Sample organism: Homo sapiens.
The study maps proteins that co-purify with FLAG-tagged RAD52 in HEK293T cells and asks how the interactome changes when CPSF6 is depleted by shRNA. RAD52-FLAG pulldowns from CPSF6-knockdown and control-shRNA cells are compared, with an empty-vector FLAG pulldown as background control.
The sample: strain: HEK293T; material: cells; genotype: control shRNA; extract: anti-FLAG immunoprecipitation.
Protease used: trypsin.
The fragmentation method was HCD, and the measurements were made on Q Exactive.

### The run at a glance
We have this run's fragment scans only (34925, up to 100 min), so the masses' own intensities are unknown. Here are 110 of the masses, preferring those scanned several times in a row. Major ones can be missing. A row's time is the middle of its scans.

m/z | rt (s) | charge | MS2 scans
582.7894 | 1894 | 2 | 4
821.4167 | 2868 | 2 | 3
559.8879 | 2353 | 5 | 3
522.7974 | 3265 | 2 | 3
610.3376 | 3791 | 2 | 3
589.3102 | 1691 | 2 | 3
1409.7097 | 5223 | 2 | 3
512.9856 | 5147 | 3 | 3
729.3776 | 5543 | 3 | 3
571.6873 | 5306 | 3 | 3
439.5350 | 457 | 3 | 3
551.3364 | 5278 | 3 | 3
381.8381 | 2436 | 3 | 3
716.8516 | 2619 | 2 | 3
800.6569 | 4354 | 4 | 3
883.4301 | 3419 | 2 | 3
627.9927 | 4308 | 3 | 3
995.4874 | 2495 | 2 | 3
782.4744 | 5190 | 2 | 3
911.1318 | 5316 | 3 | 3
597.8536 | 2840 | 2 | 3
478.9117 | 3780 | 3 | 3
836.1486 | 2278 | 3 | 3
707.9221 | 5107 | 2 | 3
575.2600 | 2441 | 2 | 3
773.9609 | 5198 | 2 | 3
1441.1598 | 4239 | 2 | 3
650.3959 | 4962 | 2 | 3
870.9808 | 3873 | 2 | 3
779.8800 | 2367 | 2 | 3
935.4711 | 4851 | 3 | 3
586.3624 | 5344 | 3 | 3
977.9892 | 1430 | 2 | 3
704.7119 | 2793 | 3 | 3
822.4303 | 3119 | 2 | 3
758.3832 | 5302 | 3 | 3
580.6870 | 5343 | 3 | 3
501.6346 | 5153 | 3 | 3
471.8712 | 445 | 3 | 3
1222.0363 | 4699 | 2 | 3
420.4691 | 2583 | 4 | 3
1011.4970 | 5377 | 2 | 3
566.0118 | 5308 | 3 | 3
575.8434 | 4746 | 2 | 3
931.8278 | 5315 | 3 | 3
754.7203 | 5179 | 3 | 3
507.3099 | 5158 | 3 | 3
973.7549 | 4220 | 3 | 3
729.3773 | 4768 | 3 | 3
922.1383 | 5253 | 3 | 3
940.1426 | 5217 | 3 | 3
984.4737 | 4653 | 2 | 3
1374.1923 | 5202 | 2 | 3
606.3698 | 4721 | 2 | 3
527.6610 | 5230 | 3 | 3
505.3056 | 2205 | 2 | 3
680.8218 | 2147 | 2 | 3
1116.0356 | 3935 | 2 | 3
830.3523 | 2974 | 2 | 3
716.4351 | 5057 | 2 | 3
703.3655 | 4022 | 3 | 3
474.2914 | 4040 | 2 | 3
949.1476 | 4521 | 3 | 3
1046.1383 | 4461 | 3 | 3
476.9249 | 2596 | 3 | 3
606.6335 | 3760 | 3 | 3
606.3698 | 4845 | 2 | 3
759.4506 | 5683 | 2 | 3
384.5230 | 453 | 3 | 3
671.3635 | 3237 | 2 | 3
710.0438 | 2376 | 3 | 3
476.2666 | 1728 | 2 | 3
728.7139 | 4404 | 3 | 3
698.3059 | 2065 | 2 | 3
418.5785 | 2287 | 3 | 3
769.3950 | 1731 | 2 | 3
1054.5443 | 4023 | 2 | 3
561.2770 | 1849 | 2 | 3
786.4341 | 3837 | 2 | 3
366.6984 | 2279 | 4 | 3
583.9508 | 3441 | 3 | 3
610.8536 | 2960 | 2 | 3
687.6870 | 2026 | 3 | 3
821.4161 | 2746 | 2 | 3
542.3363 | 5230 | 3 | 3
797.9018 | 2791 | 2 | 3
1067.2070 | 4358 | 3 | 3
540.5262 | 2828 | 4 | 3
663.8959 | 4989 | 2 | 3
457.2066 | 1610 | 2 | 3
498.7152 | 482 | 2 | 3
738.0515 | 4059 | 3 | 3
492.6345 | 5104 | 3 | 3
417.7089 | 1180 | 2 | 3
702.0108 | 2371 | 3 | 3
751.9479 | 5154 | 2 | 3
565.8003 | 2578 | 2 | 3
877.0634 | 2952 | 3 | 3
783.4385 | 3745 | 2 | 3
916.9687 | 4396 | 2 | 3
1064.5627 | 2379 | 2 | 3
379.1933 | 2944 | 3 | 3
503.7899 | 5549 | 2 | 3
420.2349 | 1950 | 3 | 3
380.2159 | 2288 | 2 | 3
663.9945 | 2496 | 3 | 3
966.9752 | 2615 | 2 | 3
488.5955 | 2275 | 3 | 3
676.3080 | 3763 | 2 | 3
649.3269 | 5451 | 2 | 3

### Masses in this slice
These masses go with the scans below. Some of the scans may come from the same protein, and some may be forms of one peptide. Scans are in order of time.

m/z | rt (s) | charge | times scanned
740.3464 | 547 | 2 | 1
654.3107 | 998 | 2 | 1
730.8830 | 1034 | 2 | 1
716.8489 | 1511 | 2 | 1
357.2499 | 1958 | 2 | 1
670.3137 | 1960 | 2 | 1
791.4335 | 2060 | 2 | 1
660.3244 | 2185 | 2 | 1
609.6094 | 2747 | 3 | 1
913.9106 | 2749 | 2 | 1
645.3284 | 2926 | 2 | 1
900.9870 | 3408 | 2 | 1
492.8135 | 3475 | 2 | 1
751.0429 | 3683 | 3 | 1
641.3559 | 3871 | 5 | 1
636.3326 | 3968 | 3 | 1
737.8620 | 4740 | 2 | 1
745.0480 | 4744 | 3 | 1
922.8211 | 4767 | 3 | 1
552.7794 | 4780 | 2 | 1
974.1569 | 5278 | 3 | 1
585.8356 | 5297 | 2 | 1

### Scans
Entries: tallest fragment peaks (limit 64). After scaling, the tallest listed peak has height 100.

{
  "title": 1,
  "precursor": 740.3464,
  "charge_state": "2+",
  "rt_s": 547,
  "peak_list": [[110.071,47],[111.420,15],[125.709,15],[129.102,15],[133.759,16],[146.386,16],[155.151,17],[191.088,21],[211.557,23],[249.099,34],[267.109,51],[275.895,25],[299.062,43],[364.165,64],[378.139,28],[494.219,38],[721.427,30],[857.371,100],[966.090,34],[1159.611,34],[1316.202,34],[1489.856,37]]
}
Assigned peaks:
364.165 → y3+
857.371 → y7+
267.109 → b2+
129.102 → y1-H2O+
249.099 → b2-H2O+
378.139 → b3-H2O+
494.219 → int VPC(cam)H
110.071 → immonium H
Top candidate: HEEKVPC(cam)HVC(cam)GK - very likely, 90%
Source protein: Myc-associated zinc finger protein (MAZ, P56270)

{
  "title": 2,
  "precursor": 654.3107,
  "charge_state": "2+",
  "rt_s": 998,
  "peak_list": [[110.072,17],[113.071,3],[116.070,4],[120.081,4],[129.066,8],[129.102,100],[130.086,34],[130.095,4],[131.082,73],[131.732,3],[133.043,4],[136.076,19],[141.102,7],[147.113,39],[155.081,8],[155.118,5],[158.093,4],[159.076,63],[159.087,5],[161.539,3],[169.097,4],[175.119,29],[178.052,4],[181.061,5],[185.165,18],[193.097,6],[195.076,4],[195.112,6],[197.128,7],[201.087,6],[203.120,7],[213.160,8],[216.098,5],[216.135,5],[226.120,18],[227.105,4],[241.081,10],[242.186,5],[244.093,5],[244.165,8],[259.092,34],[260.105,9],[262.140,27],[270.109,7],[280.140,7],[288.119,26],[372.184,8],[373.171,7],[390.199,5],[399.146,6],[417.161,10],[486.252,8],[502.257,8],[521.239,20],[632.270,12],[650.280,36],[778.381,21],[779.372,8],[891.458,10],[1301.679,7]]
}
Assigned peaks:
147.113 → y1+
262.140 → y2+
390.199 → y3+
521.239 → y4+
650.280 → y5+
778.381 → y6+
891.458 → y7+
159.076 → b2+
288.119 → b3+
417.161 → b4+
129.102 → y1-H2O+
130.086 → y1-NH3+
372.184 → y3-H2O+
373.171 → y3-NH3+
632.270 → y5-H2O+
270.109 → b3-H2O+
131.082 → a2+
201.087 → int AE
216.098 → int QD-CO
241.081 → int EE-H2O
242.186 → int LK
244.093 → int QD
259.092 → int EE
260.105 → int MQ
Top candidate: SAEELKEMQDK - near certain, 99%
Source protein: Structural maintenance of chromosomes protein 2 (SMC2, O95347)

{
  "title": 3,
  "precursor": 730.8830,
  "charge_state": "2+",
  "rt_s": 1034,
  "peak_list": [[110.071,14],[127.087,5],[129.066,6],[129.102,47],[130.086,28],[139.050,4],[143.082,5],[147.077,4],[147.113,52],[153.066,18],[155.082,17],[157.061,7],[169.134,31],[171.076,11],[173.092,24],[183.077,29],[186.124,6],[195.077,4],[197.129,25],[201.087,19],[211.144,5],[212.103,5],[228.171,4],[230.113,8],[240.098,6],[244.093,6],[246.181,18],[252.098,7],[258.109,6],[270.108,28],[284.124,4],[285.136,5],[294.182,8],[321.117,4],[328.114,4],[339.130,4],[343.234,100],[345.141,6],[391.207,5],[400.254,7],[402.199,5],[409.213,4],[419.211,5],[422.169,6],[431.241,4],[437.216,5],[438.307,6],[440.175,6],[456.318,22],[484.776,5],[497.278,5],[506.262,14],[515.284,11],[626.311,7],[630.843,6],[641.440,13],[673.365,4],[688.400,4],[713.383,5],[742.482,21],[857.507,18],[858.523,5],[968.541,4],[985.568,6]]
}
Assigned peaks:
147.113 → y1+
246.181 → y2+
343.234 → y3+
456.318 → y4+
641.440 → y6+
742.482 → y7+
857.507 → y8+
985.568 → y9+
630.843 → y12++
201.087 → b2+
129.102 → y1-H2O+
130.086 → y1-NH3+
228.171 → y2-H2O+
438.307 → y4-H2O+
968.541 → y9-NH3+
484.776 → y9-NH3++
183.077 → b2-H2O+
270.108 → b3-H2O+
173.092 → a2+
169.134 → int PV-CO
186.124 → int GK
197.129 → int PV
211.144 → int LP
212.103 → int TQ-H2O
230.113 → int TQ
244.093 → int QD
345.141 → int TQD
400.254 → int TGKL
402.199 → int DTGK
Top candidate: EASSTQDTGKLPVK - near certain, 99%
Source protein: Tyrosine-protein kinase CSK (CSK, P41240)

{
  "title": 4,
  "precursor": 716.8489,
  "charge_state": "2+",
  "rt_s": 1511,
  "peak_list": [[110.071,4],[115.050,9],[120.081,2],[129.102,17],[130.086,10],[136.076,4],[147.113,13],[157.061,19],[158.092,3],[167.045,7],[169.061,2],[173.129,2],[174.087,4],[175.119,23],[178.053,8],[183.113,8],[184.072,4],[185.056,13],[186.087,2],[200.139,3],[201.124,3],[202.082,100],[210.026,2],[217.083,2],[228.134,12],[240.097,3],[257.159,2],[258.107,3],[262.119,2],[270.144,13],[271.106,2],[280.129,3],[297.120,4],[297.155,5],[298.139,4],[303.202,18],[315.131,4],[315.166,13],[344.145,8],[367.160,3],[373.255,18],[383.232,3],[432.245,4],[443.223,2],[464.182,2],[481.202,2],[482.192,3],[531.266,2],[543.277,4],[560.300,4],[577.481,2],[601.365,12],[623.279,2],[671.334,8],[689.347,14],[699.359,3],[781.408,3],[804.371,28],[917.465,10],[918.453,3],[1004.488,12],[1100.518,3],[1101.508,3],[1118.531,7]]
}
Assigned peaks:
147.113 → y1+
303.202 → y3+
432.245 → y4+
560.300 → y5+
689.347 → y6+
804.371 → y7+
1004.488 → y9+
1118.531 → y10+
202.082 → b2+
315.166 → b3+
129.102 → y1-H2O+
130.086 → y1-NH3+
543.277 → y5-NH3+
671.334 → y6-H2O+
1100.518 → y10-H2O+
1101.508 → y10-NH3+
184.072 → b2-H2O+
185.056 → b2-NH3+
297.155 → b3-H2O+
298.139 → b3-NH3+
174.087 → a2+
173.129 → int SL-CO
183.113 → int SL-H2O
200.139 → int NL-CO
201.124 → int SL
228.134 → int NL
240.097 → int EQ-H2O
258.107 → int EQ
297.120 → int QEG-H2O
315.131 → int QEG
Top candidate: SNLNSLDEQEGVK - near certain, 99%
Source protein: Gamma-glutamylcyclotransferase (GGCT, O75223)

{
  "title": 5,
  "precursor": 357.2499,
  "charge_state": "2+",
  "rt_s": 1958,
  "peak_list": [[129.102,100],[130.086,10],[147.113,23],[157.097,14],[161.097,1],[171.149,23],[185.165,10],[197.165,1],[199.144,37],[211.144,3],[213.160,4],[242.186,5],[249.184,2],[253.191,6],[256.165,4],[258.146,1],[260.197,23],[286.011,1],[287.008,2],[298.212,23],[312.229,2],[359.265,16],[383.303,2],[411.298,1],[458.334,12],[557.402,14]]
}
Assigned peaks:
147.113 → y1+
260.197 → y2+
359.265 → y3+
458.334 → y4+
557.402 → y5+
157.097 → b2+
256.165 → b3+
130.086 → y1-NH3+
242.186 → y2-H2O+
129.102 → a2+
171.149 → int VV-CO
185.165 → int VI-CO
199.144 → int VV
213.160 → int VI
298.212 → int VVV
312.229 → int VVI
411.298 → int VVVI
Top candidate: GVVVVIK - near certain, 99%
Source protein: Large ribosomal subunit protein eL28 (RPL28, P46779)

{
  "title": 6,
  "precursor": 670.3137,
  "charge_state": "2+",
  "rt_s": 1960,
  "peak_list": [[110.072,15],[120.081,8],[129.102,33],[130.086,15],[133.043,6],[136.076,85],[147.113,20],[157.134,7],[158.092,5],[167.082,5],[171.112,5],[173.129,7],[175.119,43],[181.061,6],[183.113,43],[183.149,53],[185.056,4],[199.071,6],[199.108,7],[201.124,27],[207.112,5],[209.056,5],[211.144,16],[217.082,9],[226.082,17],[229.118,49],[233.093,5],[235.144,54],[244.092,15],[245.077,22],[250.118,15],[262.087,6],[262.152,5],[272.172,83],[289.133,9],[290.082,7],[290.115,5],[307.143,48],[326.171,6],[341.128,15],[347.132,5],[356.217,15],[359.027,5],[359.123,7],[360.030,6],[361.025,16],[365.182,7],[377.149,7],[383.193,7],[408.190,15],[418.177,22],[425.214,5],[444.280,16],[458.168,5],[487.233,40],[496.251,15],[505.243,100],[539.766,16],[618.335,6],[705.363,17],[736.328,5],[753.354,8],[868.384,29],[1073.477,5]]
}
Assigned peaks:
147.113 → y1+
307.143 → y2+
408.190 → y3+
505.243 → y4+
618.335 → y5+
705.363 → y6+
229.118 → b2+
129.102 → y1-H2O+
130.086 → y1-NH3+
289.133 → y2-H2O+
290.115 → y2-NH3+
487.233 → y4-H2O+
201.124 → a2+
133.043 → immonium C(cam)
136.076 → immonium Y
Top candidate: IDENYSLPTC(cam)K - near certain, 99%
Source protein: SEC23-interacting protein (SEC23IP, Q9Y6Y8)

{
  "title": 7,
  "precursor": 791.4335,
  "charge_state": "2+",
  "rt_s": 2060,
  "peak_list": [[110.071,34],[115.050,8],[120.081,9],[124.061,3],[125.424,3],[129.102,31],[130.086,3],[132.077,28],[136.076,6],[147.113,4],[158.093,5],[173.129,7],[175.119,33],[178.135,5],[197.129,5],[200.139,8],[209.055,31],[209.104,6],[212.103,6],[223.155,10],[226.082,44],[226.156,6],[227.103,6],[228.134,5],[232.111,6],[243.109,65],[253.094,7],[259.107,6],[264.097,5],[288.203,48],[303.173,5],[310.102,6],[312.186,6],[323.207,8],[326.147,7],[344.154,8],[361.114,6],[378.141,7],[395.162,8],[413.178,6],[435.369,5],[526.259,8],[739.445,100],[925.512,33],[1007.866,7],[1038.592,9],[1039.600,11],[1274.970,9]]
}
Assigned peaks:
175.119 → y1+
288.203 → y2+
739.445 → y6+
925.512 → y8+
1038.592 → y9+
243.109 → b2+
344.154 → b3+
158.093 → y1-NH3+
226.082 → b2-NH3+
326.147 → b3-H2O+
413.178 → b4-H2O+
526.259 → b5-H2O+
226.156 → int PK
227.103 → int EP
323.207 → int PPK
1039.600 → y9+ M+1
Top candidate: NQTSLLGEPPKEIR - near certain, 99%
Source protein: Ribonucleoprotein PTB-binding 2 (RAVER2, Q9HCJ3)

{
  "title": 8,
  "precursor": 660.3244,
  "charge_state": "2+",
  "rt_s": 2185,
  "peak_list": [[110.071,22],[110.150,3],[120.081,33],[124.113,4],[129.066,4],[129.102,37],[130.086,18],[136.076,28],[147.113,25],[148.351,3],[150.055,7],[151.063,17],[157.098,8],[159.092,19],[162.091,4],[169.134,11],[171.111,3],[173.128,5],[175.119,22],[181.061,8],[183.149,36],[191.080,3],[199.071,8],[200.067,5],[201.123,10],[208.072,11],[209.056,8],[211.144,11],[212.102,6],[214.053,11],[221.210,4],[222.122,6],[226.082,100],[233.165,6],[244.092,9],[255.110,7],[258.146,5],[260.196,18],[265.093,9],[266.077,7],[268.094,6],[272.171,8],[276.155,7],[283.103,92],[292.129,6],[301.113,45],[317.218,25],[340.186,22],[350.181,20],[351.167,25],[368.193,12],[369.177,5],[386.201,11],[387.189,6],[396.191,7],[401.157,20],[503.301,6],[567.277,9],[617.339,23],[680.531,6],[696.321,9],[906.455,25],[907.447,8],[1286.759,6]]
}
Assigned peaks:
147.113 → y1+
276.155 → y2+
567.277 → y4+
696.321 → y5+
906.455 → y7+
244.092 → b2+
301.113 → b3+
129.102 → y1-H2O+
130.086 → y1-NH3+
258.146 → y2-H2O+
386.201 → y3-H2O+
387.189 → y3-NH3+
226.082 → b2-H2O+
283.103 → b3-H2O+
396.191 → b4-H2O+
171.111 → int GL
183.149 → int LP-CO
211.144 → int LP
292.129 → int YQ
340.186 → int PLE
136.076 → immonium Y
Top candidate: ENGLPLEYQEK - very likely, 90%
Source protein: Gamma-glutamylcyclotransferase (GGCT, O75223)

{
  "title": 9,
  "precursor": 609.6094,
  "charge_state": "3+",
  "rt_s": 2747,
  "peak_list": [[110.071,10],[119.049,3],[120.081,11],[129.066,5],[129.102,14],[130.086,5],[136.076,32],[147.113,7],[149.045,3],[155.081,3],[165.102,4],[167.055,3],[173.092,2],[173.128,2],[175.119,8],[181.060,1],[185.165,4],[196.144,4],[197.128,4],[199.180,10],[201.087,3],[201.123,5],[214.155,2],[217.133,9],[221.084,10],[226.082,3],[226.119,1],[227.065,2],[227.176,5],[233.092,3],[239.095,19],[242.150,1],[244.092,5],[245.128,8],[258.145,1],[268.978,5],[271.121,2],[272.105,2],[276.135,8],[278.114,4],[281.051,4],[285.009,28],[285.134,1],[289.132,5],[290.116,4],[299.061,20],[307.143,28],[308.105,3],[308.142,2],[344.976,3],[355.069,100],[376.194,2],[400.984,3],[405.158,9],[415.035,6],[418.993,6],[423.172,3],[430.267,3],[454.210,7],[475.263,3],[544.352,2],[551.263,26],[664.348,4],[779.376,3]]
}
Assigned peaks:
147.113 → y1+
307.143 → y2+
454.210 → y3+
551.263 → y4+
276.135 → y4++
664.348 → y5+
779.376 → y6+
278.114 → b2+
129.102 → y1-H2O+
130.086 → y1-NH3+
289.132 → y2-H2O+
290.116 → y2-NH3+
405.158 → int PFC(cam)
110.071 → immonium H
120.081 → immonium F
136.076 → immonium Y
Top candidate: YNFHGTAEQDLPFC(cam)K - near certain, 99%
Source protein: Tyrosine-protein kinase CSK (CSK, P41240)

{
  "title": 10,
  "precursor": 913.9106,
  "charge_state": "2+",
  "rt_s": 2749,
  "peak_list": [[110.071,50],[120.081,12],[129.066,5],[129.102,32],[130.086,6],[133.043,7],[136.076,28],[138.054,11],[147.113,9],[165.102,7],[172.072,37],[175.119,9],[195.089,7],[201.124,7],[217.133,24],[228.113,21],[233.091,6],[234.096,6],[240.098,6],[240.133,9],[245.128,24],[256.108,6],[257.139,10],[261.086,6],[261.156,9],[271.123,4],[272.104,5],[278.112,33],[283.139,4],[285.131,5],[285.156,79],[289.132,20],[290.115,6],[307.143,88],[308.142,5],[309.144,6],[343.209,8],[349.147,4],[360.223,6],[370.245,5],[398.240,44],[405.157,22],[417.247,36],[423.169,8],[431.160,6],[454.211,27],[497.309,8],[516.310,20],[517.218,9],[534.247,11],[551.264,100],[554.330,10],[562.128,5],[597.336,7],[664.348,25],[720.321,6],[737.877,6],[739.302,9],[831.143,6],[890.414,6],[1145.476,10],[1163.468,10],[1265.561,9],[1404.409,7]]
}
Same neutral mass as scan 9, at another charge and at about the same time. The peaks in common include that scan's b2+, y1+, y2+, y3+, y4+ and y5+.
Assigned peaks:
147.113 → y1+
307.143 → y2+
454.211 → y3+
551.264 → y4+
664.348 → y5+
278.112 → b2+
1163.468 → b10+
129.102 → y1-H2O+
130.086 → y1-NH3+
289.132 → y2-H2O+
290.115 → y2-NH3+
890.414 → y7-NH3+
261.086 → b2-NH3+
195.089 → int HG
217.133 → int PF-CO
245.128 → int PF
405.157 → int PFC(cam)
110.071 → immonium H
120.081 → immonium F
133.043 → immonium C(cam)
136.076 → immonium Y
Top candidate: YNFHGTAEQDLPFC(cam)K - near certain, 99%
Source protein: Tyrosine-protein kinase CSK (CSK, P41240)

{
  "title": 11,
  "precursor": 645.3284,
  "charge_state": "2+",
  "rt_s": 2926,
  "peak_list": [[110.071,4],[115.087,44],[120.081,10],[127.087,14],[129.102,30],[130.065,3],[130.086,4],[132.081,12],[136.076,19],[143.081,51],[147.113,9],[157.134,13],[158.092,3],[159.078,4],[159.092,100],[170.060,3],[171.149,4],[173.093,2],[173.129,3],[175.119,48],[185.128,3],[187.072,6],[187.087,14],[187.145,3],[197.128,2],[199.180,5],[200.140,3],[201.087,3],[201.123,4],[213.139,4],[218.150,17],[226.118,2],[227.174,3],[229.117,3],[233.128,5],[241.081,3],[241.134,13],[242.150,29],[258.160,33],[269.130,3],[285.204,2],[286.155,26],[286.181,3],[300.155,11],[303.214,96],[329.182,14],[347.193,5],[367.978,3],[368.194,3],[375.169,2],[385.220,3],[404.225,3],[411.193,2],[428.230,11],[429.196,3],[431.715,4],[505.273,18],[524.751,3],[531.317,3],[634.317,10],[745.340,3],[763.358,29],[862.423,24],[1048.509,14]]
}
Assigned peaks:
175.119 → y1+
303.214 → y2+
505.273 → y4+
634.317 → y5+
763.358 → y6+
862.423 → y7+
431.715 → y7++
1048.509 → y8+
524.751 → y8++
143.081 → b1+
242.150 → b2+
428.230 → b3+
158.092 → y1-NH3+
285.204 → y2-H2O+
745.340 → y6-H2O+
115.087 → a1+
201.123 → int VE-CO
229.117 → int VE
258.160 → int VW-CO
286.155 → int VW
385.220 → int VWV
159.092 → immonium W
Top candidate: (carb)-VVWVEESDKR - very likely, 90%
Source protein: ATP-dependent RNA helicase DDX3X (DDX3X, O00571)

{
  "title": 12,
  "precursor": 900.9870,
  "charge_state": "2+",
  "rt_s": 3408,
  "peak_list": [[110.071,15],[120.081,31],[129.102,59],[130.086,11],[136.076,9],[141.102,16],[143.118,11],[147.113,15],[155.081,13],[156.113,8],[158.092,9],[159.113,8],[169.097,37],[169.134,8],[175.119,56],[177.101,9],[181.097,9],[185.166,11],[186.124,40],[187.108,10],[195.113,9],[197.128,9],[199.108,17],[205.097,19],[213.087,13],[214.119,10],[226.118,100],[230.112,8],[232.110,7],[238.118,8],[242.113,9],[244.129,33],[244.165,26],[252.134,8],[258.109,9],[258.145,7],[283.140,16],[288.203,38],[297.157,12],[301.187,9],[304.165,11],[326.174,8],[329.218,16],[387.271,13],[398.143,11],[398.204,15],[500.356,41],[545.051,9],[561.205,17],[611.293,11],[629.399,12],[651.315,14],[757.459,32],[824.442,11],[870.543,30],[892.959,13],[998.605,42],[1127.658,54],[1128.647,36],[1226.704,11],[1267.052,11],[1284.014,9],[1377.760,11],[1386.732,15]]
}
Assigned peaks:
175.119 → y1+
288.203 → y2+
387.271 → y3+
500.356 → y4+
629.399 → y5+
757.459 → y6+
870.543 → y7+
998.605 → y8+
1226.704 → y10+
1386.732 → y11+
186.124 → b2+
651.315 → b11++
158.092 → y1-NH3+
169.097 → b2-NH3+
398.204 → b4-NH3+
Top candidate: KGTQC(cam)VEQIQELVLR - near certain, 99%
Source protein: BRCA2 and CDKN1A-interacting protein (BCCIP, Q9P287)

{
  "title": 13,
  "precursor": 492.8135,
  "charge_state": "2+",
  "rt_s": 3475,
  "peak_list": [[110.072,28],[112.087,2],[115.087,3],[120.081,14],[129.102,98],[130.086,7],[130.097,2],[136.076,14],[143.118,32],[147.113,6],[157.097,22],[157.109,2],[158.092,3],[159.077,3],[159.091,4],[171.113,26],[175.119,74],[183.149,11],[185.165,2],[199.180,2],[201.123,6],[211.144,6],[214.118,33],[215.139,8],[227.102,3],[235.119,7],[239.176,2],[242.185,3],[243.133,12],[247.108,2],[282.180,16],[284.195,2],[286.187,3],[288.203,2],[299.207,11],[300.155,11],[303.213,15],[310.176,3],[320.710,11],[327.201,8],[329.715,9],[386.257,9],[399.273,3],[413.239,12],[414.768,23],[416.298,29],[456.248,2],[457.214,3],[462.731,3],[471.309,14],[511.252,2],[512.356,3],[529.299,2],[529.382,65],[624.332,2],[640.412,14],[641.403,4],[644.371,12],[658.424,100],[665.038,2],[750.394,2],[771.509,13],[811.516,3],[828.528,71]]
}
Assigned peaks:
175.119 → y1+
303.213 → y2+
416.298 → y3+
529.382 → y4+
658.424 → y5+
329.715 → y5++
771.509 → y6+
386.257 → y6++
828.528 → y7+
414.768 → y7++
157.097 → b1+
214.118 → b2+
327.201 → b3+
456.248 → b4+
157.109 → y1-H2O+
158.092 → y1-NH3+
286.187 → y2-NH3+
399.273 → y3-NH3+
512.356 → y4-NH3+
640.412 → y5-H2O+
641.403 → y5-NH3+
320.710 → y5-H2O++
129.102 → a1+
299.207 → a3+
143.118 → int GI-CO
171.113 → int GI
215.139 → int IE-CO
242.185 → int IK
243.133 → int IE
300.155 → int GIE
413.239 → int GIEI
112.087 → immonium R-NH3
Top candidate: (carb)-IGIEIIKR - very likely, 90%
Source protein: 60 kDa heat shock protein, mitochondrial (HSPD1, P10809)

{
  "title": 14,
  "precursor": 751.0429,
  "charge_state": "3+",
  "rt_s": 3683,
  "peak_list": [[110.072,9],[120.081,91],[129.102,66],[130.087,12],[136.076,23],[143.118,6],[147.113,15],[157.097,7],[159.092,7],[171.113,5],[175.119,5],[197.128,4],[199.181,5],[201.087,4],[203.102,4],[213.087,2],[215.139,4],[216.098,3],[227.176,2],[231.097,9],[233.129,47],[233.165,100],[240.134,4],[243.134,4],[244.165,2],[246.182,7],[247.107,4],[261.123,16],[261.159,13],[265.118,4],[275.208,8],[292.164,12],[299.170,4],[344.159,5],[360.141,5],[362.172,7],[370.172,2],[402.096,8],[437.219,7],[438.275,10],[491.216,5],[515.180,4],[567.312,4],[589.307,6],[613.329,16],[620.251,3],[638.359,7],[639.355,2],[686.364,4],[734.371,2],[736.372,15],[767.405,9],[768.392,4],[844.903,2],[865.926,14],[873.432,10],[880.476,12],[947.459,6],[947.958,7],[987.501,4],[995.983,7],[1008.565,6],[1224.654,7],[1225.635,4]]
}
Assigned peaks:
147.113 → y1+
275.208 → y2+
438.275 → y3+
567.312 → y4+
638.359 → y5+
767.405 → y6+
880.476 → y7+
1008.565 → y8+
1224.654 → y10+
686.364 → y11++
865.926 → y14++
947.459 → y15++
995.983 → y16++
261.159 → b2+
129.102 → y1-H2O+
130.087 → y1-NH3+
233.165 → a2+
201.087 → int EA
203.102 → int TE-CO
213.087 → int TE-H2O
215.139 → int LE-CO
231.097 → int TE
233.129 → int PY-CO
243.134 → int LE
247.107 → int YT-H2O
261.123 → int PY
265.118 → int YT
292.164 → int YK
344.159 → int PYT-H2O
360.141 → int TEE
362.172 → int PYT
491.216 → int PYTE
120.081 → immonium F
136.076 → immonium Y
947.958 → y15++ M+1
Top candidate: FIPYTEEFSEKLEAEYKK - near certain, 99%
Source protein: SEC23-interacting protein (SEC23IP, Q9Y6Y8)

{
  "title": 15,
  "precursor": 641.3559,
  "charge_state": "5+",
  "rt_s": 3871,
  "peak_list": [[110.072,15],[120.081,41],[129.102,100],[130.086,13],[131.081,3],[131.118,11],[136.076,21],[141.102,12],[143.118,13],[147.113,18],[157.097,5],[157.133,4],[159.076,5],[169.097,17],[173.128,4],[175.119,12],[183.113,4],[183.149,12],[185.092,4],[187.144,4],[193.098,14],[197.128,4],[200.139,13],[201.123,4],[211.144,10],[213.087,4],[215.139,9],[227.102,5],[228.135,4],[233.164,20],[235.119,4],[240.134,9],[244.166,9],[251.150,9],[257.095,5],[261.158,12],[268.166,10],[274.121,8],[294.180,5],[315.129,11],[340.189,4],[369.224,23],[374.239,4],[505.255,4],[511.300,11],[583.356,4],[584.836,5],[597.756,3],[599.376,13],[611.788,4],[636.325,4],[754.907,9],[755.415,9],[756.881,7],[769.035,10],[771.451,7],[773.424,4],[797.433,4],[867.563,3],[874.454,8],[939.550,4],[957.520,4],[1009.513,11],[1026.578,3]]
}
Assigned peaks:
147.113 → y1+
261.158 → y2+
131.081 → y2++
374.239 → y3+
511.300 → y4+
771.451 → y6+
939.550 → y8+
1026.578 → y9+
755.415 → b22+++
129.102 → y1-H2O+
130.086 → y1-NH3+
957.520 → y17-H2O++
141.102 → b3-H2O++
143.118 → a2+
268.166 → int PAV
110.072 → immonium H
120.081 → immonium F
Top candidate: AVKPAVLGTPHSLPHLM(ox)NPSISPAFLHLNK - toss-up, 60%
Source protein: Ribonucleoprotein PTB-binding 2 (RAVER2, Q9HCJ3), if the peptide is right

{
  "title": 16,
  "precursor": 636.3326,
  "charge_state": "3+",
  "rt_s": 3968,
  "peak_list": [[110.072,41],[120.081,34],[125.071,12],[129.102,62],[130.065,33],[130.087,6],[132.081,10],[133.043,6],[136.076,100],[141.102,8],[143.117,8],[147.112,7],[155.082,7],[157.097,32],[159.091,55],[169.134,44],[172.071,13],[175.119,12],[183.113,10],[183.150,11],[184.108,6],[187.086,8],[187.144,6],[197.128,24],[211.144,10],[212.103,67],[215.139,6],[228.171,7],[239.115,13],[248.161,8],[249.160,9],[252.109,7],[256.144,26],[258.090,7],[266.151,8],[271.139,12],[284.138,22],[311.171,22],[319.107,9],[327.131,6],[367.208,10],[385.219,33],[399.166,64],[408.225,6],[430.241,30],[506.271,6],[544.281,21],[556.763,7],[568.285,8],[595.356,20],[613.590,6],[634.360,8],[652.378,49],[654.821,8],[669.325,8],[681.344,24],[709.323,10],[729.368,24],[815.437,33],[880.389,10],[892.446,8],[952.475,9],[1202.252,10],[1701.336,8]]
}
Assigned peaks:
147.112 → y1+
248.161 → y2+
385.219 → y3+
595.356 → y5+
652.378 → y6+
815.437 → y7+
408.225 → y7++
157.097 → b2+
271.139 → b3+
880.389 → b8+
130.087 → y1-NH3+
367.208 → y3-H2O+
184.108 → y3-H2O++
634.360 → y6-H2O+
129.102 → a2+
155.082 → int GP
172.071 → int GN
183.150 → int PL-CO
211.144 → int PL
212.103 → int NP
239.115 → int HT
256.144 → int PW-CO
284.138 → int PW
311.171 → int PNV
327.131 → int DPN
399.166 → int PWD
110.072 → immonium H
136.076 → immonium Y
159.091 → immonium W
Top candidate: VGNPWDPNVLYGPLHTK - near certain, 99%
Source protein: Alpha-aminoadipic semialdehyde dehydrogenase (ALDH7A1, P49419)

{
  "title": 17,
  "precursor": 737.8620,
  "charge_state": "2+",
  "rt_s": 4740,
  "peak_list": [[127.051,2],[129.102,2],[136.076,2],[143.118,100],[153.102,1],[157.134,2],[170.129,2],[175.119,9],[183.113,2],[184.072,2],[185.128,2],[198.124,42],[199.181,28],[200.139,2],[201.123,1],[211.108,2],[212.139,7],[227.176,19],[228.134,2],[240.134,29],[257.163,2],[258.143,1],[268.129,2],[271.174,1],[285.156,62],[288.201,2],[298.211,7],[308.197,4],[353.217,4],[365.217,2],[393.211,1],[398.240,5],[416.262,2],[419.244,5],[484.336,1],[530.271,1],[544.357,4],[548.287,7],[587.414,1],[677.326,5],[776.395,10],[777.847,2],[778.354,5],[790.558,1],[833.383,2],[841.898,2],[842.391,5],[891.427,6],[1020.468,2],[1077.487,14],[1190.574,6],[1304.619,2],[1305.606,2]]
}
Assigned peaks:
175.119 → y1+
1077.487 → y9+
1190.574 → y10+
1304.619 → y11+
285.156 → b3+
398.240 → b4+
153.102 → b2-H2O+
268.129 → b3-NH3+
143.118 → a2+
257.163 → a3+
200.139 → int NL-CO
228.134 → int NL
Top candidate: VANLEANNNGRM(ox)R - very likely, 90%
Source protein: Receptor-type tyrosine-protein phosphatase beta (PTPRB, P23467)

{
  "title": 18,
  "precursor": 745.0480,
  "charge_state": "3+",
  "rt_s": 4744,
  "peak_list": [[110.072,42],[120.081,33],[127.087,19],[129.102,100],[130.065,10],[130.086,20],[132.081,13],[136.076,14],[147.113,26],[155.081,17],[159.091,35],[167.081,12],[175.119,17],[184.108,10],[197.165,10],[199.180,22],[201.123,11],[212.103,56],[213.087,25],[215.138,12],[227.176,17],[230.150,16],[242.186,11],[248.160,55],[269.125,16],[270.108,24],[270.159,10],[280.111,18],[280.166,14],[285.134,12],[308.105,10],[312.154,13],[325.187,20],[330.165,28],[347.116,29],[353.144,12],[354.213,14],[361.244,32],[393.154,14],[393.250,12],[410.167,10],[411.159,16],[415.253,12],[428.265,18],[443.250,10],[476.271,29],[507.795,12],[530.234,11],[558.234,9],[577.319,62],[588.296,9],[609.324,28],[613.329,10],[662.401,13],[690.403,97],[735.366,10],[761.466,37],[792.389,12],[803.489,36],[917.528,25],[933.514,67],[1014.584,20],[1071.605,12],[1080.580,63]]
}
Assigned peaks:
147.113 → y1+
248.160 → y2+
361.244 → y3+
476.271 → y4+
577.319 → y5+
690.403 → y6+
803.489 → y7+
917.528 → y8+
1014.584 → y9+
507.795 → y9++
1071.605 → y10+
242.186 → b2+
428.265 → b3+
588.296 → b4+
735.366 → b5+
792.389 → b6+
129.102 → y1-H2O+
130.086 → y1-NH3+
230.150 → y2-H2O+
269.125 → int GPN
270.108 → int GPD
312.154 → int LTD-H2O
325.187 → int PNI
330.165 → int LTD
443.250 → int ILTD
120.081 → immonium F
159.091 → immonium W
Top candidate: KIWC(cam)FGPDGTGPNILTDITK - near certain, 99%
Source protein: Elongation factor 2 (EEF2, P13639)

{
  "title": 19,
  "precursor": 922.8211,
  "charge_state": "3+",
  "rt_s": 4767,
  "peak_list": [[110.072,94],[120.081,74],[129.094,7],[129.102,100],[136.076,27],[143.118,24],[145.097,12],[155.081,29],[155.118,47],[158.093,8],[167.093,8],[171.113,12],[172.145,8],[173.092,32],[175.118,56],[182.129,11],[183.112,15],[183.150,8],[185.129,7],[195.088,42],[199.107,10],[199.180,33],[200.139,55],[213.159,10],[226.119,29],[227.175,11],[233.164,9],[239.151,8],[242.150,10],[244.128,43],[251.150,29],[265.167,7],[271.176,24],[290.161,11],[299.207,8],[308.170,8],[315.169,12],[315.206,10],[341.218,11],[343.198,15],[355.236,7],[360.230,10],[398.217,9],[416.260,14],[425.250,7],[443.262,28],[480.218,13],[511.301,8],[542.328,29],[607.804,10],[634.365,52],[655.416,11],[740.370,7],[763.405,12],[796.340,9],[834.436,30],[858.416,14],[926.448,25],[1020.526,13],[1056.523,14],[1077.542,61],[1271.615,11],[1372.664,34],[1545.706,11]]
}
Assigned peaks:
175.118 → y1+
416.260 → y4+
634.365 → y6+
763.405 → y7+
834.436 → y8+
1020.526 → y9+
1077.542 → y10+
607.804 → y11++
1271.615 → y12+
1372.664 → y13+
926.448 → y18++
1056.523 → y20++
200.139 → b2+
443.262 → b5+
542.328 → b6+
655.416 → b7+
158.093 → y1-NH3+
271.176 → y2-NH3+
182.129 → b2-H2O+
183.112 → b2-NH3+
425.250 → b5-H2O+
172.145 → a2+
143.118 → int AV-CO
145.097 → int AT-CO
155.081 → int AT-H2O
167.093 → int HG-CO
171.113 → int AV
173.092 → int AT
195.088 → int HG
213.159 → int VI
226.119 → int ATA-H2O
242.150 → int AAV
244.128 → int ATA
251.150 → int LH
308.170 → int LHG
343.198 → int TAAV
360.230 → int VIF
398.217 → int FLH
511.301 → int IFLH
110.072 → immonium H
120.081 → immonium F
Top candidate: KATAAVIFLHGLGDTGHGWAEAFAGIR - near certain, 99%
Source protein: Acyl-protein thioesterase 1 (LYPLA1, O75608)

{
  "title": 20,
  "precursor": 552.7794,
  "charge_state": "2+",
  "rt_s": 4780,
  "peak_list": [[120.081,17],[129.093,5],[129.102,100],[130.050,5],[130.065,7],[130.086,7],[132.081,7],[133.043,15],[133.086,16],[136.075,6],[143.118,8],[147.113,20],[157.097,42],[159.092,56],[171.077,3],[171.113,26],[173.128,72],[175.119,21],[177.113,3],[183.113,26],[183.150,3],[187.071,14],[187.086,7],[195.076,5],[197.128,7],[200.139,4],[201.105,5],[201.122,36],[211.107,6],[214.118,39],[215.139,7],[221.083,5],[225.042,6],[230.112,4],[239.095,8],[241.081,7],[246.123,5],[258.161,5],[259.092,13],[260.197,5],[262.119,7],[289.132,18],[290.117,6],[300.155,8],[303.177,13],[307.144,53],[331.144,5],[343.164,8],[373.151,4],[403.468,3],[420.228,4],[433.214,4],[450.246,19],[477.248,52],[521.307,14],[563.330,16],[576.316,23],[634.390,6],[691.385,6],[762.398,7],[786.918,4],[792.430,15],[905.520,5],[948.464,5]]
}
Assigned peaks:
147.113 → y1+
307.144 → y2+
420.228 → y3+
477.248 → y4+
576.316 → y5+
762.398 → y6+
948.464 → y8+
157.097 → b1+
214.118 → b2+
343.164 → b3+
130.086 → y1-NH3+
289.132 → y2-H2O+
290.117 → y2-NH3+
129.102 → a1+
143.118 → int GL-CO
171.113 → int GL
187.071 → int GE
331.144 → int GLC(cam)
373.151 → int GEW
133.043 → immonium C(cam)
159.092 → immonium W
Top candidate: (carb)-LGEWVGLC(cam)K - very likely, 90%
Source protein: Small ribosomal subunit protein eS12 (RPS12, P25398)

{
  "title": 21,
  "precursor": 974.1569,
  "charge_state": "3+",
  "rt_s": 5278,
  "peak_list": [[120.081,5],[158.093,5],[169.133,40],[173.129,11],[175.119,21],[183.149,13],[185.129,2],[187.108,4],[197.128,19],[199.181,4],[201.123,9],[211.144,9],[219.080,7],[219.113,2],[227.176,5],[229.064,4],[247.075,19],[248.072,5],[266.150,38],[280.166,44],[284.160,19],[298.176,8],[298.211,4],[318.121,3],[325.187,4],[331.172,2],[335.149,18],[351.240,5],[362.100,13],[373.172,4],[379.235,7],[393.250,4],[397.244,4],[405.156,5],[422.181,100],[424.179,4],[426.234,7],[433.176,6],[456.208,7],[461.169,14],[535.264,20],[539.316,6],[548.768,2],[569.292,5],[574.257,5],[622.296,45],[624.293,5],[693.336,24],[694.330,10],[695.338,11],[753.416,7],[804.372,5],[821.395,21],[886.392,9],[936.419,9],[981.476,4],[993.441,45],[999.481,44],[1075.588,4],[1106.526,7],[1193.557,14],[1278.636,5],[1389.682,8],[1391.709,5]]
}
Assigned peaks: none
Top candidate: unidentified

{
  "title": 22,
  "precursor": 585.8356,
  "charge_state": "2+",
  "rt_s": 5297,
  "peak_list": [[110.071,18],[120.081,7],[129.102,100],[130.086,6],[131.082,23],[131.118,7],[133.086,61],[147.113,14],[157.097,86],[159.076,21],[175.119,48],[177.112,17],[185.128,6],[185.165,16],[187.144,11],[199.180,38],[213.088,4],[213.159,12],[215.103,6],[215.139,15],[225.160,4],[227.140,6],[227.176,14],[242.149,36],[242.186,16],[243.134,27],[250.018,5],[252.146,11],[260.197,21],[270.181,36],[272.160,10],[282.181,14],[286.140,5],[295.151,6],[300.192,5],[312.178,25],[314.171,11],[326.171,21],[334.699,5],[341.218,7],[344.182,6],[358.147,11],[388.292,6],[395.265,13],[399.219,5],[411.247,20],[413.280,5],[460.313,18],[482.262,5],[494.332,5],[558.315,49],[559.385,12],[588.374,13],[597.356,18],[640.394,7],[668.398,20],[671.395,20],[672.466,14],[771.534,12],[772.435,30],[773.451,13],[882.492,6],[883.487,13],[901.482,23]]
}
Assigned peaks:
175.119 → y1+
312.178 → y2+
411.247 → y3+
558.315 → y4+
671.395 → y5+
772.435 → y6+
901.482 → y7+
157.097 → b1+
270.181 → b2+
399.219 → b3+
295.151 → y2-NH3+
883.487 → y7-H2O+
482.262 → b4-H2O+
129.102 → a1+
242.186 → a2+
187.144 → int TL-CO
215.139 → int TL
243.134 → int LE
326.171 → int LET-H2O
344.182 → int LET
110.071 → immonium H
120.081 → immonium F
Top candidate: (carb)-LLETLFVHR - very likely, 85%
Source protein: Very-long-chain enoyl-CoA reductase (TECR, Q9NZ01)

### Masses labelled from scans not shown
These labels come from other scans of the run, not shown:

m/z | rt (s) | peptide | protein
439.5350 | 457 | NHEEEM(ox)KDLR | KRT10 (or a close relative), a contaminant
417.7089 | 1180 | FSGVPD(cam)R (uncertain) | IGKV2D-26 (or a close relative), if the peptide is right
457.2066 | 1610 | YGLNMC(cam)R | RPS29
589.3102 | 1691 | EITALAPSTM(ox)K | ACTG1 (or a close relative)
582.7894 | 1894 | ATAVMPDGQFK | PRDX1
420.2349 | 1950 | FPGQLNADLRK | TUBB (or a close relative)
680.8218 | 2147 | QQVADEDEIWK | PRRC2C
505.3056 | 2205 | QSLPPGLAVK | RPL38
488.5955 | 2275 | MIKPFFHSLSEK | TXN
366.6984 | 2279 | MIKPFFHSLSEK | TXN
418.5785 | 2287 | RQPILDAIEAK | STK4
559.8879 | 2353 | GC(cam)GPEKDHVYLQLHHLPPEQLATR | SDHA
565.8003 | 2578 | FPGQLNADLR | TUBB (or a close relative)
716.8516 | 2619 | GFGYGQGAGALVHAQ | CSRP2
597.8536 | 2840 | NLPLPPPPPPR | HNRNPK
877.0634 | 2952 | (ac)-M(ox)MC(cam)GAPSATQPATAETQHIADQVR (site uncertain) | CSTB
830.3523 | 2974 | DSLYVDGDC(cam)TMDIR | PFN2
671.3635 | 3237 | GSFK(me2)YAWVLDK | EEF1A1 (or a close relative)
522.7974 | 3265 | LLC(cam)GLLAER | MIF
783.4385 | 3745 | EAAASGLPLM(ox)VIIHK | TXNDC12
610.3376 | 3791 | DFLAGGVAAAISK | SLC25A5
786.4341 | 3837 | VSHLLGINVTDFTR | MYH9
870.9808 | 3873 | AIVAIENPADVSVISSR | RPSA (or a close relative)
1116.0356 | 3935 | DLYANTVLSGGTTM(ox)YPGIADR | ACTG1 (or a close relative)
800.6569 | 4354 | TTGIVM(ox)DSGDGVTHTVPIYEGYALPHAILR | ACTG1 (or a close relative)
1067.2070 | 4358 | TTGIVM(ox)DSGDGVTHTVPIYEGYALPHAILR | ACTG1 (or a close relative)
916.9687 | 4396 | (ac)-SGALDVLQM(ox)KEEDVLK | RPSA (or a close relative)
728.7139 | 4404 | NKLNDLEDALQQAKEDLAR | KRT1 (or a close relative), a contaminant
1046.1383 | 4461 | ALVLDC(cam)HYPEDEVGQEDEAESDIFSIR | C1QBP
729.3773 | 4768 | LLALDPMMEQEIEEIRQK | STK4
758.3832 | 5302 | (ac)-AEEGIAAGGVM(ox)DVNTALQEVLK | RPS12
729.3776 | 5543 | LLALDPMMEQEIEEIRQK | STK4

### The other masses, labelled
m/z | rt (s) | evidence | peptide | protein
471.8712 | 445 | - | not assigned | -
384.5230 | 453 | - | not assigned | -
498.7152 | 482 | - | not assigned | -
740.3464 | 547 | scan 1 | HEEKVPC(cam)HVC(cam)GK | MAZ
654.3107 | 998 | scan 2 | SAEELKEMQDK | SMC2
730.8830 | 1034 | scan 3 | EASSTQDTGKLPVK | CSK
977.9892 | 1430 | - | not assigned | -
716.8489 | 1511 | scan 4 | SNLNSLDEQEGVK | GGCT
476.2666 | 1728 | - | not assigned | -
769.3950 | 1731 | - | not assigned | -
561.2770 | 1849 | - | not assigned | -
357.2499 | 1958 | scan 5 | GVVVVIK | RPL28
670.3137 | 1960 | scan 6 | IDENYSLPTC(cam)K | SEC23IP
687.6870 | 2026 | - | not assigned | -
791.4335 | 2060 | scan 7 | NQTSLLGEPPKEIR | RAVER2
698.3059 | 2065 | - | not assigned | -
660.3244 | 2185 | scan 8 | ENGLPLEYQEK | GGCT
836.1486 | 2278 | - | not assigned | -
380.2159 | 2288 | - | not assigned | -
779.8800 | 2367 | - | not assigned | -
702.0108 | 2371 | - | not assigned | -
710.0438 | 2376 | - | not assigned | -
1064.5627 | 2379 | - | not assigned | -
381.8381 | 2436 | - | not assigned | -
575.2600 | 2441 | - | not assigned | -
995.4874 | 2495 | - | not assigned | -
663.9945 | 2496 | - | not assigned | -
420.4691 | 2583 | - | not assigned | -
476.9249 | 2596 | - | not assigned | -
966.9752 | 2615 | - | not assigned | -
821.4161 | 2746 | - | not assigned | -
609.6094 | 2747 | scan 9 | YNFHGTAEQDLPFC(cam)K | CSK
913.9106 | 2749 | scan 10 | YNFHGTAEQDLPFC(cam)K | CSK
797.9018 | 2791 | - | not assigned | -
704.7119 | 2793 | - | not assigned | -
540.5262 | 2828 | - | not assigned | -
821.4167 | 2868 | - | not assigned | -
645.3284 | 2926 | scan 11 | (carb)-VVWVEESDKR | DDX3X
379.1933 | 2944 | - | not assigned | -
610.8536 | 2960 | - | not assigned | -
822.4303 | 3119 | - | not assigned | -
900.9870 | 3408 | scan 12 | KGTQC(cam)VEQIQELVLR | BCCIP
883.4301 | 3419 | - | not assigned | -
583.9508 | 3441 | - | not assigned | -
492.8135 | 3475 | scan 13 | (carb)-IGIEIIKR | HSPD1
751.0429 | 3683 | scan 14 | FIPYTEEFSEKLEAEYKK | SEC23IP
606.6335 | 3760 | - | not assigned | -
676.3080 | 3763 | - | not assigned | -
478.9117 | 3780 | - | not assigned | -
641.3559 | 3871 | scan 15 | AVKPAVLGTPHSLPHLM(ox)NPSISPAFLHLNK (uncertain) | RAVER2, if the peptide is right
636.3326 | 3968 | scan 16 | VGNPWDPNVLYGPLHTK | ALDH7A1
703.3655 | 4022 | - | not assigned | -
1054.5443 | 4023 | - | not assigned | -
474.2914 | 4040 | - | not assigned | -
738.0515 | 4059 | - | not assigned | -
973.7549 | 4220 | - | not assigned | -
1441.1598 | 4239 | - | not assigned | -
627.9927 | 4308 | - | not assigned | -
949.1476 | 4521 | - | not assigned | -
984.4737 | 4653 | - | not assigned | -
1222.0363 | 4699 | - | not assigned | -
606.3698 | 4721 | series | probably an ethoxylated polymer, in a series 44.026 Da apart in neutral mass | -
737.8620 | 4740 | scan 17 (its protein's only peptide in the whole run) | VANLEANNNGRM(ox)R | PTPRB (rests on one peptide)
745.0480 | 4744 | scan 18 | KIWC(cam)FGPDGTGPNILTDITK | EEF2
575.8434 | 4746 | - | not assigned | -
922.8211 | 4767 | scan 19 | KATAAVIFLHGLGDTGHGWAEAFAGIR | LYPLA1
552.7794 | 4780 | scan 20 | (carb)-LGEWVGLC(cam)K | RPS12
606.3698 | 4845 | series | probably an ethoxylated polymer, in a series 44.026 Da apart in neutral mass | -
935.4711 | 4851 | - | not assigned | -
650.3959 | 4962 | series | probably an ethoxylated polymer, in a series 44.026 Da apart in neutral mass | -
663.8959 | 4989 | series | probably an ethoxylated polymer, in a series 44.026 Da apart in neutral mass | -
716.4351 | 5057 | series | probably an ethoxylated polymer, in a series 44.026 Da apart in neutral mass | -
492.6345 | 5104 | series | probably an ethoxylated polymer, in a series 44.026 Da apart in neutral mass | -
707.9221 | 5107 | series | probably an ethoxylated polymer, in a series 44.026 Da apart in neutral mass | -
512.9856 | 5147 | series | probably an ethoxylated polymer, in a series 44.026 Da apart in neutral mass | -
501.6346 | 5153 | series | probably an ethoxylated polymer, in a series 44.026 Da apart in neutral mass | -
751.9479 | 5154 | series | probably an ethoxylated polymer, in a series 44.026 Da apart in neutral mass | -
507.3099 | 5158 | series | probably an ethoxylated polymer, in a series 44.026 Da apart in neutral mass | -
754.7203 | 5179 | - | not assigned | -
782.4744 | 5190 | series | probably an ethoxylated polymer, in a series 44.026 Da apart in neutral mass | -
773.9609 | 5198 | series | probably an ethoxylated polymer, in a series 44.026 Da apart in neutral mass | -
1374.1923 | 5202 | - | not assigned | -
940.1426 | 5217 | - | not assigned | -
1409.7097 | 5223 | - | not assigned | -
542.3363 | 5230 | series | probably an ethoxylated polymer, in a series 44.026 Da apart in neutral mass | -
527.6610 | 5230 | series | probably an ethoxylated polymer, in a series 44.026 Da apart in neutral mass | -
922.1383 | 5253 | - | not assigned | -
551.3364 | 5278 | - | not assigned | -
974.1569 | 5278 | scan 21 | not assigned | -
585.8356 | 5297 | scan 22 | (carb)-LLETLFVHR | TECR
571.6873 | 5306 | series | probably an ethoxylated polymer, in a series 44.026 Da apart in neutral mass | -
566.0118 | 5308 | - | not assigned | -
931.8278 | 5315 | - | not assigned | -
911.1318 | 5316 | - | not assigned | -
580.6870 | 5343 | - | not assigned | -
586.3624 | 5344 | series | probably an ethoxylated polymer, in a series 44.026 Da apart in neutral mass | -
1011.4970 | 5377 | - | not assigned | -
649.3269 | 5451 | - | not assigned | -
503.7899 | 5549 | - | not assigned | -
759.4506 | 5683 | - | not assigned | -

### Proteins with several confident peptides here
- Scans 3, 9 and 10: 2 peptides of Tyrosine-protein kinase CSK (CSK, P41240). These scans cover residues 18-32 and 338-351 of its 450 residues.
- Scans 4 and 8: 2 peptides of Gamma-glutamylcyclotransferase (GGCT, O75223). These scans cover residues 89-101 and 149-159 of its 188 residues.
- Scans 6 and 14: 2 peptides of SEC23-interacting protein (SEC23IP, Q9Y6Y8). These scans cover residues 355-372 and 805-815 of its 1000 residues.